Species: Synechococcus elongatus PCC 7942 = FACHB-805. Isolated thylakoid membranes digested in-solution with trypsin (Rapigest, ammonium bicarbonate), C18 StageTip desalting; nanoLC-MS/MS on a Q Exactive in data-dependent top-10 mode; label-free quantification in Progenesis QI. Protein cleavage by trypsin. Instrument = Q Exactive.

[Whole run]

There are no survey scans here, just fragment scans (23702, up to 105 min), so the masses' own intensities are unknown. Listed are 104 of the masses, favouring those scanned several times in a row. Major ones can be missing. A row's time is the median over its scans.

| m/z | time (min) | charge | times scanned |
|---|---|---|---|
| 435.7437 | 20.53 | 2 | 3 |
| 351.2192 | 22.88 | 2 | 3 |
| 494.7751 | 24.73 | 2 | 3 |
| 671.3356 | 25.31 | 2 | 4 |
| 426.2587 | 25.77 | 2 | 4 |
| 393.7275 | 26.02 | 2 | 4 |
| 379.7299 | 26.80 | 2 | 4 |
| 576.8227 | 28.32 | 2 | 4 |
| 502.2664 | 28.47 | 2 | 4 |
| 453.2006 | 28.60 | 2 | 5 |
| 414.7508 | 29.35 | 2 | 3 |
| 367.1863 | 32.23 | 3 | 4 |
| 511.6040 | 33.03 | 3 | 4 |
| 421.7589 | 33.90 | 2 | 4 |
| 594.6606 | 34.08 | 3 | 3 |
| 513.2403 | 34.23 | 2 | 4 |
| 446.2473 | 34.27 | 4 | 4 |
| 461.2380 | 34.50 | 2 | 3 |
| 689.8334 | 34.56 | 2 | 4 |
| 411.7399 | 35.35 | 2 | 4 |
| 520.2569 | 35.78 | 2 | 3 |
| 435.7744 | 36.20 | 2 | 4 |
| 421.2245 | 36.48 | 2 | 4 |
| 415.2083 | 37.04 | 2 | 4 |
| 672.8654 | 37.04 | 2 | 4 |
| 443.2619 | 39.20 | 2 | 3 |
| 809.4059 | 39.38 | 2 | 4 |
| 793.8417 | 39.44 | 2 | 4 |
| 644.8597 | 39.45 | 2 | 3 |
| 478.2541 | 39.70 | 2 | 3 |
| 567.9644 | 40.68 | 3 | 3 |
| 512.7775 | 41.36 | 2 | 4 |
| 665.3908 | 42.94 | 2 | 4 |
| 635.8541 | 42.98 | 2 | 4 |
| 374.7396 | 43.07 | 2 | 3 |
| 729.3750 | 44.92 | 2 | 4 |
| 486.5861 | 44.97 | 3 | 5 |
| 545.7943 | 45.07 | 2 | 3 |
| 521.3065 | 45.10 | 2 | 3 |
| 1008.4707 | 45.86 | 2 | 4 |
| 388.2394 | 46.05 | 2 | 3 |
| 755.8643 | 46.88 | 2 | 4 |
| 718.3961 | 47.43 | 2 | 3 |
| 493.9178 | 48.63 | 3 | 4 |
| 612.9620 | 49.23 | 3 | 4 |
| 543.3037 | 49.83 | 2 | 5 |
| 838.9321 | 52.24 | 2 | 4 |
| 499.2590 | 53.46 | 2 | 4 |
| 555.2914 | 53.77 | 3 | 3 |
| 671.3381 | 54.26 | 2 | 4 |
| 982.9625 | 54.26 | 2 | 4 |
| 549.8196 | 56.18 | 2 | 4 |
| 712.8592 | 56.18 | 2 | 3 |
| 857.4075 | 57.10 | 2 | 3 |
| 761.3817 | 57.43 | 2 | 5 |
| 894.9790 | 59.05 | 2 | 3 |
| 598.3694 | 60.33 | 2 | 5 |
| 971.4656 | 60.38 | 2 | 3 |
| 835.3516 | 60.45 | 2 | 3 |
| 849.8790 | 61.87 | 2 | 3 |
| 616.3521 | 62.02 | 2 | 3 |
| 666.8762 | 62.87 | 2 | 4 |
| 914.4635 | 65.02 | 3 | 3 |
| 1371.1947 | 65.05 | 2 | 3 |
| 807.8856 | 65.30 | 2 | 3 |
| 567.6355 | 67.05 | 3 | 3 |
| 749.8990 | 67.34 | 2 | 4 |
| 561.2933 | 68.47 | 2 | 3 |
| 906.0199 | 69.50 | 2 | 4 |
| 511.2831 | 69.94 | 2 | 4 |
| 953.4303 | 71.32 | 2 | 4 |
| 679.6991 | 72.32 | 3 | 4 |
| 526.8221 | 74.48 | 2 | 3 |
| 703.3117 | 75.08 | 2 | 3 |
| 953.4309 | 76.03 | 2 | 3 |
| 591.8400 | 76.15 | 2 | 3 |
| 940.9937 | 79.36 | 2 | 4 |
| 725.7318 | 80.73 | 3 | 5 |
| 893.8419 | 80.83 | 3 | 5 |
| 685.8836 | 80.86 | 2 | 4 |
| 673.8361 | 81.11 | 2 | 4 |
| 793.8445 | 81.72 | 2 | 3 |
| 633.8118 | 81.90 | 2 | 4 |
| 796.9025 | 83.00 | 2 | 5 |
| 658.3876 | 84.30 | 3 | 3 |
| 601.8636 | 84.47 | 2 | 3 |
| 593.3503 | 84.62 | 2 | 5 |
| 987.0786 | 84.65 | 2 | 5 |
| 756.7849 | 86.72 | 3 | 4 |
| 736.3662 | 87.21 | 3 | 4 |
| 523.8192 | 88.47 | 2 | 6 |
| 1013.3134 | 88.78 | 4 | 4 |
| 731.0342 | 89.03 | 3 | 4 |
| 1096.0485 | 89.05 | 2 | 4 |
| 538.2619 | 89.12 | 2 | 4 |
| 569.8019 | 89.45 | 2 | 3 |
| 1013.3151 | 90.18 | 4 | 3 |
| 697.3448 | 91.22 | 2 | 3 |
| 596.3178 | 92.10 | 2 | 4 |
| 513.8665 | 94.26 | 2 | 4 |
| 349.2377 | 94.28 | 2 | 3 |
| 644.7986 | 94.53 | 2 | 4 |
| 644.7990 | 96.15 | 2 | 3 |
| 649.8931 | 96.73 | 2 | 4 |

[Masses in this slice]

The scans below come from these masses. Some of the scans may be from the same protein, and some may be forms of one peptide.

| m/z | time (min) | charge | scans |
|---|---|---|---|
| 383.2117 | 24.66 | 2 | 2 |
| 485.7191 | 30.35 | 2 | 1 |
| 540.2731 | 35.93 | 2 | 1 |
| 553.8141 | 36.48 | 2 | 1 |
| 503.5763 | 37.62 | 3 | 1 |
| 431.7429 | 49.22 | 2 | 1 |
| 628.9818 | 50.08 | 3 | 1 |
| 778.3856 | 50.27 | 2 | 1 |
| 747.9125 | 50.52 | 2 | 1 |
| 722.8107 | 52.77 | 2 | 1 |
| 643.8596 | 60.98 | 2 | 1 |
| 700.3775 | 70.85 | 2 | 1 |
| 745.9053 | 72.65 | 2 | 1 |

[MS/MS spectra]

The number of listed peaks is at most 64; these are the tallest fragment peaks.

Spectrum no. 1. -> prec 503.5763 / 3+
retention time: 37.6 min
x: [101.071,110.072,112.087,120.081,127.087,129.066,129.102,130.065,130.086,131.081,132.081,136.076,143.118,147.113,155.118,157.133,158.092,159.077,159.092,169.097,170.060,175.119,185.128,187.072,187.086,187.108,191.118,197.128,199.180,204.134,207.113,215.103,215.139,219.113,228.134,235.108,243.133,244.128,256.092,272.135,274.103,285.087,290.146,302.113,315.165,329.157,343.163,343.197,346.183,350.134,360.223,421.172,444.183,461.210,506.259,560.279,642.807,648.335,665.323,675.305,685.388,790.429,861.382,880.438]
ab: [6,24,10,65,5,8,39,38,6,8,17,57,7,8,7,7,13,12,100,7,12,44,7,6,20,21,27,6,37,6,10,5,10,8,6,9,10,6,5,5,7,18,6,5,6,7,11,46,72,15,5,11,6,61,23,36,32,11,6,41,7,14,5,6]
Possible identities:
1. VKDAYAWDVDGNR | 98%
Assignments: 175.119 is y1, 346.183 is y3, 461.210 is y4, 560.279 is y5, 675.305 is y6, 861.382 is y7, 343.197 is b3, 648.335 is b6, 158.092 is y1-NH3, 272.135 is y2-NH3, 329.157 is y3-NH3, 444.183 is y4-NH3, 159.077 is internal DA-CO, 187.072 is internal DA, 187.108 is internal DV-CO, 207.113 is internal AY-CO, 215.103 is internal DV, 235.108 is internal AY, 244.128 is internal KD, 302.113 is internal WD, 315.165 is internal KDA, 350.134 is internal DAY, 421.172 is internal DAYA, 112.087 is R-NH3 immonium, 136.076 is Y immonium, 159.092 is W immonium

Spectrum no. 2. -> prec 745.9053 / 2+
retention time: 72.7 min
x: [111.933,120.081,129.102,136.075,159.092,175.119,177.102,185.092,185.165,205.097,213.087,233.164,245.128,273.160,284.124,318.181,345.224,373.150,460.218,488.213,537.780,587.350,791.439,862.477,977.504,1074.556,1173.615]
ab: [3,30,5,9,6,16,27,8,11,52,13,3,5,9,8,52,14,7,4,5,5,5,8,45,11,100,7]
Possible identities:
1. GFIVPDAGFLEGLR | 99%
Assignments: 175.119 is y1, 345.224 is y3, 587.350 is y5, 791.439 is y7, 862.477 is y8, 977.504 is y9, 1074.556 is y10, 537.780 is y10++, 1173.615 is y11, 205.097 is b2, 318.181 is b3, 177.102 is a2, 185.092 is internal PD-CO, 213.087 is internal PD, 284.124 is internal PDA, 488.213 is internal PDAGF, 120.081 is F immonium

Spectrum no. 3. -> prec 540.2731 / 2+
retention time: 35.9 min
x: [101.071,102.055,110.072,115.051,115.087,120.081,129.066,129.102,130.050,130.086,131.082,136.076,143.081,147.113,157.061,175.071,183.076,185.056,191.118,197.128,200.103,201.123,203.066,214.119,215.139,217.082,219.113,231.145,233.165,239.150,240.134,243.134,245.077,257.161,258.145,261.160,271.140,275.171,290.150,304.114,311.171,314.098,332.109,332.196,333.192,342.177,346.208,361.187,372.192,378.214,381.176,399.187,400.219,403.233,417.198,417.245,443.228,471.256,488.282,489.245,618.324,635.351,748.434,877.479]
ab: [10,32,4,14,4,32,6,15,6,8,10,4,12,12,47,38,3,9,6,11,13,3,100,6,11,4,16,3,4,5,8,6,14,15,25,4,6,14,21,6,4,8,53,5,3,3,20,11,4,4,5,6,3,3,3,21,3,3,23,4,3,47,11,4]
Possible identities:
1. SDEIFAAAQK | 99%
Assignments: 147.113 is y1, 275.171 is y2, 346.208 is y3, 417.245 is y4, 488.282 is y5, 635.351 is y6, 748.434 is y7, 877.479 is y8, 203.066 is b2, 332.109 is b3, 129.102 is y1-H2O, 130.086 is y1-NH3, 257.161 is y2-H2O, 258.145 is y2-NH3, 400.219 is y4-NH3, 471.256 is y5-NH3, 618.324 is y6-NH3, 185.056 is b2-H2O, 314.098 is b3-H2O, 175.071 is a2, 304.114 is a3, 115.087 is internal AA-CO, 143.081 is internal AA, 191.118 is internal FA-CO, 200.103 is internal AQ, 214.119 is internal AAA, 215.139 is internal EI-CO, 217.082 is internal DE-CO, 219.113 is internal FA, 233.165 is internal IF-CO, 243.134 is internal EI, 245.077 is internal DE, 261.160 is internal IF, 271.140 is internal AAQ, 290.150 is internal FAA, 332.196 is internal IFA, 342.177 is internal AAAQ, 361.187 is internal FAAA, 403.233 is internal IFAA, 101.071 is Q immonium, 102.055 is E immonium, 120.081 is F immonium

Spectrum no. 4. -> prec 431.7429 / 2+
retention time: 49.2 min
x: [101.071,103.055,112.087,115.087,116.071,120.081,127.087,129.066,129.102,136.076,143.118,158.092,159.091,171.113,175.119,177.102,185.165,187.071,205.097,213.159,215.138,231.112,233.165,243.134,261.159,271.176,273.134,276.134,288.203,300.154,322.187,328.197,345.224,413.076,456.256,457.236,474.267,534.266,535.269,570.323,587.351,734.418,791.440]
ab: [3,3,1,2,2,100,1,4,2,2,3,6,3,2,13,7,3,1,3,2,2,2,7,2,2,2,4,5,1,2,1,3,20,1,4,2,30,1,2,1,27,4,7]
Relative to scan 2, this peptide measures about 628.32 Da lighter. Shared peaks include scan 2's y1, y3, y5 and y7.
Possible identities:
1. AGFLEGLR | 99%
Assignments: 175.119 is y1, 288.203 is y2, 345.224 is y3, 474.267 is y4, 587.351 is y5, 734.418 is y6, 791.440 is y7, 129.066 is b2, 276.134 is b3, 158.092 is y1-NH3, 271.176 is y2-NH3, 328.197 is y3-NH3, 456.256 is y4-H2O, 457.236 is y4-NH3, 570.323 is y5-NH3, 101.071 is a2, 143.118 is internal GL-CO, 171.113 is internal GL, 177.102 is internal GF-CO, 187.071 is internal EG, 205.097 is internal GF, 215.138 is internal LE-CO, 233.165 is internal FL-CO, 243.134 is internal LE, 261.159 is internal FL, 300.154 is internal LEG, 112.087 is R-NH3 immonium, 120.081 is F immonium

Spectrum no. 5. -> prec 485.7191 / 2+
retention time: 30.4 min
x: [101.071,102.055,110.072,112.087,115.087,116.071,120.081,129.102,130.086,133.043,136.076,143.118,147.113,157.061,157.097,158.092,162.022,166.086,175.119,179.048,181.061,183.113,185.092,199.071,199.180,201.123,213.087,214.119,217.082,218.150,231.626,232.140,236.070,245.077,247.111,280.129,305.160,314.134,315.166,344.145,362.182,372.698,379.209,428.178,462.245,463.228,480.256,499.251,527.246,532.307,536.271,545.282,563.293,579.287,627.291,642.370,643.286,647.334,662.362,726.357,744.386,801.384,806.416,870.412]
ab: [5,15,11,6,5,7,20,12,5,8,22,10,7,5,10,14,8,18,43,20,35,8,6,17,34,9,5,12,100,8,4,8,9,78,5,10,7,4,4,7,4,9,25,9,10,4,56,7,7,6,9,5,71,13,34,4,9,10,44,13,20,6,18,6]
Possible identities:
1. DEVM[Oxidation]TGFR | 99%
Assignments: 175.119 is y1, 379.209 is y3, 480.256 is y4, 627.291 is y5, 726.357 is y6, 245.077 is b2, 344.145 is b3, 158.092 is y1-NH3, 305.160 is y2-NH3, 362.182 is y3-NH3, 462.245 is y4-H2O, 463.228 is y4-NH3, 231.626 is y4-H2O++, 563.293 is y5-CH4SO, 662.362 is y6-CH4SO, 217.082 is a2, 247.111 is internal VM[Oxidation], 102.055 is E immonium, 112.087 is R-NH3 immonium, 120.081 is F immonium

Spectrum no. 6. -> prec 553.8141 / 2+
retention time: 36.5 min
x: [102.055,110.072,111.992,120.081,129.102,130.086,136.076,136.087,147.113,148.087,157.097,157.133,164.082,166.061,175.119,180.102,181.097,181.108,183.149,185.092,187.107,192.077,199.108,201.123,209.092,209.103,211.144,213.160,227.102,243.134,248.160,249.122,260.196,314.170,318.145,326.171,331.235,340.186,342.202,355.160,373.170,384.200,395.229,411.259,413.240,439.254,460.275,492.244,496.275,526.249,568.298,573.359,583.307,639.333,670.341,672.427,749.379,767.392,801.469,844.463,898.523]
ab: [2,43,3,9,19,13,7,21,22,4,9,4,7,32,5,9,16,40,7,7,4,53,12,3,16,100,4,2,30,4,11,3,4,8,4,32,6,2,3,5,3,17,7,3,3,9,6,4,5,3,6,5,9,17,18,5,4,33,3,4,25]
Possible identities:
1. AHPEVIEALK | 99%
Assignments: 147.113 is y1, 260.196 is y2, 331.235 is y3, 460.275 is y4, 573.359 is y5, 672.427 is y6, 801.469 is y7, 898.523 is y8, 209.103 is b2, 129.102 is y1-H2O, 130.086 is y1-NH3, 181.108 is a2, 314.170 is internal IEA, 326.171 is internal PEV, 342.202 is internal EVI, 413.240 is internal VIEA, 439.254 is internal PEVI, 568.298 is internal PEVIE, 639.333 is internal PEVIEA, 102.055 is E immonium, 110.072 is H immonium

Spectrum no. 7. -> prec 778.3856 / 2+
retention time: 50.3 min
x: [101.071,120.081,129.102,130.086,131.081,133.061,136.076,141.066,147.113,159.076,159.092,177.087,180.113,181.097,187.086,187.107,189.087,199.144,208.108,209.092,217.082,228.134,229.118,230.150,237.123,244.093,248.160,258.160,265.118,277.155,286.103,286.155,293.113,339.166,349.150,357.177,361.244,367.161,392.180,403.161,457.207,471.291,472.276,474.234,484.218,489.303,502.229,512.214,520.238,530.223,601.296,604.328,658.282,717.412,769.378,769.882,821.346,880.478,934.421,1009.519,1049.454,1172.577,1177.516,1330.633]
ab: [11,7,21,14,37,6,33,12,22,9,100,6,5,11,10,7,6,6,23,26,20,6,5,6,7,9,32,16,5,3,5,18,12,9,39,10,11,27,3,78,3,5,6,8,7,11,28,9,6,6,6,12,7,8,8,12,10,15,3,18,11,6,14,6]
Possible identities:
1. QPGTYEYLDQITK | 99%
Assignments: 147.113 is y1, 248.160 is y2, 361.244 is y3, 489.303 is y4, 604.328 is y5, 717.412 is y6, 880.478 is y7, 1009.519 is y8, 1172.577 is y9, 129.102 is y1-H2O, 130.086 is y1-NH3, 230.150 is y2-H2O, 471.291 is y4-H2O, 472.276 is y4-NH3, 208.108 is b2-H2O, 209.092 is b2-NH3, 367.161 is b4-NH3, 530.223 is b5-NH3, 658.282 is b6-H2O, 821.346 is b7-H2O, 934.421 is b8-H2O, 1049.454 is b9-H2O, 1177.516 is b10-H2O, 101.071 is a1, 769.378 is parent-H2O++, 357.177 is internal LDQ, 392.180 is internal YLD, 520.238 is internal YLDQ, 136.076 is Y immonium, 769.882 is parent-H2O++ iso1

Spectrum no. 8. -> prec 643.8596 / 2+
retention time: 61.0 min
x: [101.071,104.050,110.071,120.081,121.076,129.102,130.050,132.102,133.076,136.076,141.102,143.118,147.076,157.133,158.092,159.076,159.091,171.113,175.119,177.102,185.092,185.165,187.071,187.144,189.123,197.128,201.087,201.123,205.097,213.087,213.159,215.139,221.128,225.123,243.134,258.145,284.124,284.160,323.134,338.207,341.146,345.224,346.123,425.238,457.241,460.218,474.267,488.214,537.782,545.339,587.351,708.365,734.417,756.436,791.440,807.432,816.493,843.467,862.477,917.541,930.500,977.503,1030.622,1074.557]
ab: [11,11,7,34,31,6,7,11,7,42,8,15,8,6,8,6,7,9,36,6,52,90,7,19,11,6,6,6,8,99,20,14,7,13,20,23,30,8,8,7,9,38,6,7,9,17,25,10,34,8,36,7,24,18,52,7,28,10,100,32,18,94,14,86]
Against scan 2, this peptide measures about 204.09 Da lighter. The peaks in common include scan 2's y1, y3, y5, y7, y8, y9, y10 and y10++.
Possible identities:
1. IVPDAGFLEGLR | 99%
Assignments: 175.119 is y1, 345.224 is y3, 474.267 is y4, 587.351 is y5, 734.417 is y6, 791.440 is y7, 862.477 is y8, 977.503 is y9, 1074.557 is y10, 537.782 is y10++, 213.159 is b2, 425.238 is b4, 158.092 is y1-NH3, 457.241 is y4-NH3, 185.165 is a2, 143.118 is internal GL-CO, 159.076 is internal DA-CO, 171.113 is internal GL, 177.102 is internal GF-CO, 185.092 is internal PD-CO, 187.071 is internal DA, 197.128 is internal VP, 205.097 is internal GF, 213.087 is internal PD, 215.139 is internal LE-CO, 225.123 is internal LE-H2O, 243.134 is internal LE, 284.124 is internal PDA, 341.146 is internal PDAG, 488.214 is internal PDAGF, 120.081 is F immonium

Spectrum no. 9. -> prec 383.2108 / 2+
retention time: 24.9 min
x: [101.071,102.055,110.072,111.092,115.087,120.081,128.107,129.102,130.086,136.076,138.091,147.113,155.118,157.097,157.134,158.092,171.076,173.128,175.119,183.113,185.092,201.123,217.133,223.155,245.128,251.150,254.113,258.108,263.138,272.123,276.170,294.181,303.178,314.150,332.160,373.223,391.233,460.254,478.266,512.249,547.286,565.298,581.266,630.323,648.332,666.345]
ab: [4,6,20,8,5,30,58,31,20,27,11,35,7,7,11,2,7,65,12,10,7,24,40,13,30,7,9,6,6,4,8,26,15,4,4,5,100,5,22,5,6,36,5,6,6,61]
Possible identities:
1. VTSSPFK | 99%
Assignments: 147.113 is y1, 294.181 is y2, 391.233 is y3, 478.266 is y4, 565.298 is y5, 666.345 is y6, 201.123 is b2, 129.102 is y1-H2O, 130.086 is y1-NH3, 276.170 is y2-H2O, 373.223 is y3-H2O, 460.254 is y4-H2O, 547.286 is y5-H2O, 648.332 is y6-H2O, 183.113 is b2-H2O, 173.128 is a2, 157.097 is internal SP-CO, 185.092 is internal SP, 217.133 is internal PF-CO, 245.128 is internal PF, 254.113 is internal SSP-H2O, 272.123 is internal SSP, 314.150 is internal SPF-H2O, 332.160 is internal SPF, 120.081 is F immonium

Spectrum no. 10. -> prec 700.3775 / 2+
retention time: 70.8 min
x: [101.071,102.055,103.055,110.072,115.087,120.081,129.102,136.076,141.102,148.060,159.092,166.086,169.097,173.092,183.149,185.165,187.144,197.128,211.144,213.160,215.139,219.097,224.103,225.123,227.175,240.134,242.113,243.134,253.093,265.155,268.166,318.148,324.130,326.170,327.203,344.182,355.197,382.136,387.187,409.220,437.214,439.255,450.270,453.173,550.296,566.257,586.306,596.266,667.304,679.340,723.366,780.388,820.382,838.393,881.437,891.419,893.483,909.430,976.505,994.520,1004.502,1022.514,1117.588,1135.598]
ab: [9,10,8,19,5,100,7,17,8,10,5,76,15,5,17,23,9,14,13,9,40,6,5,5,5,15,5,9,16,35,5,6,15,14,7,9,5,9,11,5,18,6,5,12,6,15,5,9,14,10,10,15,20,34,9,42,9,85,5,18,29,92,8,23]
Possible identities:
1. EITLEHDALLVF | 99%
Assignments: 166.086 is y1, 265.155 is y2, 243.134 is b2, 344.182 is b3, 586.306 is b5, 723.366 is b6, 838.393 is b7, 909.430 is b8, 1022.514 is b9, 1135.598 is b10, 225.123 is b2-H2O, 326.170 is b3-H2O, 439.255 is b4-H2O, 820.382 is b7-H2O, 891.419 is b8-H2O, 1004.502 is b9-H2O, 1117.588 is b10-H2O, 102.055 is a1, 215.139 is a2, 881.437 is a8, 994.520 is a9, 185.165 is internal LV-CO, 213.160 is internal LV, 227.175 is internal LL, 253.093 is internal HD, 324.130 is internal HDA, 382.136 is internal EHD, 437.214 is internal HDAL, 453.173 is internal EHDA, 110.072 is H immonium, 120.081 is F immonium

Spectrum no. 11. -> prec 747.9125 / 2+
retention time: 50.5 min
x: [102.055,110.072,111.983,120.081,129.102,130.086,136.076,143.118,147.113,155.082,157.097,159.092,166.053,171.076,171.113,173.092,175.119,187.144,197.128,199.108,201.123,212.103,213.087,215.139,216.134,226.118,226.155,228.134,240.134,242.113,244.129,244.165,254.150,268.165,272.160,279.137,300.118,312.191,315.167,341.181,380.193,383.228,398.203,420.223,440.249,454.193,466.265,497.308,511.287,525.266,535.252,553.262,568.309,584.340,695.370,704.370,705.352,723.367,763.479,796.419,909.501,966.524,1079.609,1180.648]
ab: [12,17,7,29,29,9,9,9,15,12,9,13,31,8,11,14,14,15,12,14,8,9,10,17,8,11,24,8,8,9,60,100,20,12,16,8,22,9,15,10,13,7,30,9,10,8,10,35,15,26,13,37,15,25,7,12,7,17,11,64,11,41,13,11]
Possible identities:
1. SGVATLGLPDSPGVPK | 99%
Assignments: 147.113 is y1, 244.165 is y2, 497.308 is y5, 584.340 is y6, 796.419 is y8, 909.501 is y9, 966.524 is y10, 1079.609 is y11, 1180.648 is y12, 244.129 is b3, 315.167 is b4, 129.102 is y1-H2O, 130.086 is y1-NH3, 226.155 is y2-H2O, 383.228 is y4-NH3, 226.118 is b3-H2O, 398.203 is b5-H2O, 511.287 is b6-H2O, 568.309 is b7-H2O, 216.134 is a3, 143.118 is internal VA-CO, 155.082 is internal PG, 157.097 is internal GV, 171.113 is internal VA, 173.092 is internal AT, 187.144 is internal TL-CO, 197.128 is internal VP, 213.087 is internal PD, 215.139 is internal TL, 228.134 is internal GVA, 242.113 is internal SPG, 254.150 is internal PGV, 268.165 is internal GLP, 272.160 is internal VAT, 300.118 is internal PDS, 341.181 is internal SPGV, 454.193 is internal PDSPG, 553.262 is internal PDSPGV

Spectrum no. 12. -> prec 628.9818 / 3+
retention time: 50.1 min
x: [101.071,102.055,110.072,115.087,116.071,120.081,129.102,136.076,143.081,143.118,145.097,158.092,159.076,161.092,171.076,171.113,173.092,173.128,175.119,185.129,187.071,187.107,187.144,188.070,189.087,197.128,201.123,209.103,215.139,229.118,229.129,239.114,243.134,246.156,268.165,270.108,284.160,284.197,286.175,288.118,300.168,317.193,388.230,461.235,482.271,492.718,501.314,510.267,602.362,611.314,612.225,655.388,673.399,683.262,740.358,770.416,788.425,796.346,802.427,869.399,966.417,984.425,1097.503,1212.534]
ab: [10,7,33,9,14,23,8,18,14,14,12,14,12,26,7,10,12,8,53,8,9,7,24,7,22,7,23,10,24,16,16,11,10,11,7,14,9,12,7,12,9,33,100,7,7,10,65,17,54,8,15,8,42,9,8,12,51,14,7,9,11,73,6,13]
Possible identities:
1. TSLAHTEEDIDATLAAAR | 99%
Assignments: 175.119 is y1, 246.156 is y2, 317.193 is y3, 388.230 is y4, 501.314 is y5, 602.362 is y6, 673.399 is y7, 788.425 is y8, 189.087 is b2, 510.267 is b5, 611.314 is b6, 740.358 is b7, 869.399 is b8, 984.425 is b9, 492.718 is b9++, 1097.503 is b10, 1212.534 is b11, 158.092 is y1-NH3, 229.129 is y2-NH3, 300.168 is y3-NH3, 655.388 is y7-H2O, 770.416 is y8-H2O, 171.076 is b2-H2O, 284.160 is b3-H2O, 966.417 is b9-H2O, 161.092 is a2, 482.271 is a5, 115.087 is internal AA-CO, 143.081 is internal AA, 145.097 is internal AT-CO, 159.076 is internal DA-CO, 173.092 is internal AT, 173.128 is internal SL-CO, 185.129 is internal LA, 187.071 is internal DA, 187.144 is internal TL-CO, 197.128 is internal TL-H2O, 201.123 is internal SL, 209.103 is internal AH, 215.139 is internal TL, 229.118 is internal DI, 239.114 is internal HT, 268.165 is internal ATL-H2O, 270.108 is internal DAT-H2O, 286.175 is internal ATL, 288.118 is internal DAT, 102.055 is E immonium, 110.072 is H immonium

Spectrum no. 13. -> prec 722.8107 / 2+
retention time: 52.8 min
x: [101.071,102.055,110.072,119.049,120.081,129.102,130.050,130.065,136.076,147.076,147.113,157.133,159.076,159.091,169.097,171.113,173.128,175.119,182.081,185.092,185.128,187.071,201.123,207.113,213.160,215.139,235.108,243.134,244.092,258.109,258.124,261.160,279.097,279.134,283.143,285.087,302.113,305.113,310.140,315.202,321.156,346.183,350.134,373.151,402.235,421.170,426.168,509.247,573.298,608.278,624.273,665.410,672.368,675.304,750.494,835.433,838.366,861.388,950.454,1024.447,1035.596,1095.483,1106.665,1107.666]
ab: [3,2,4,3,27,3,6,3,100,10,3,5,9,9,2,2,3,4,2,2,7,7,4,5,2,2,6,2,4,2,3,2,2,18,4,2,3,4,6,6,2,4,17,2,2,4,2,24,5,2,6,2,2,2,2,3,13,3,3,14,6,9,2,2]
Possible identities:
1. DAYAWDVDGNRY | 99%
Assignments: 182.081 is y1, 509.247 is y4, 624.273 is y5, 838.366 is y7, 1024.447 is y8, 1095.483 is y9, 187.071 is b2, 350.134 is b3, 421.170 is b4, 321.156 is y2-NH3, 159.076 is a2, 207.113 is internal AY-CO, 235.108 is internal AY, 258.124 is internal AW, 302.113 is internal WD, 373.151 is internal AWD, 136.076 is Y immonium, 159.091 is W immonium

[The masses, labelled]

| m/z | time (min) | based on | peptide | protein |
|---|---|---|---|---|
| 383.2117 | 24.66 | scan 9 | VTSSPFK | hemL |
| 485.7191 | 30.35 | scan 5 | DEVM[Oxidation]TGFR | hemL |
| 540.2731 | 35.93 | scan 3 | SDEIFAAAQK | hemL |
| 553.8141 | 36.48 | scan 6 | AHPEVIEALK | hemL |
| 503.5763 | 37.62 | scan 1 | VKDAYAWDVDGNR | hemL |
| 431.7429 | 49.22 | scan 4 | AGFLEGLR | hemL |
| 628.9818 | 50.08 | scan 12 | TSLAHTEEDIDATLAAAR | hemL |
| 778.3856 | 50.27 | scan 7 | QPGTYEYLDQITK | hemL |
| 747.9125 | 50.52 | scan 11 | SGVATLGLPDSPGVPK | hemL |
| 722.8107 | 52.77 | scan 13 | DAYAWDVDGNRY | hemL |
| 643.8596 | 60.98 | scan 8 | IVPDAGFLEGLR | hemL |
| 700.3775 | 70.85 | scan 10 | EITLEHDALLVF | hemL |
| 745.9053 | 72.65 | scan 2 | GFIVPDAGFLEGLR | hemL |

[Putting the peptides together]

- Scans 1, 2, 3, 4, 5, 6, 7, 8, 9, 10, 11, 12 and 13: 13 peptides of Glutamate-1-semialdehyde 2,1-aminomutase (hemL, Q31QJ2). These scans cover residues 2-8, 12-21, 47-60, 75-84, 163-178, 219-252, 325-337 and 410-427 of its 433 residues.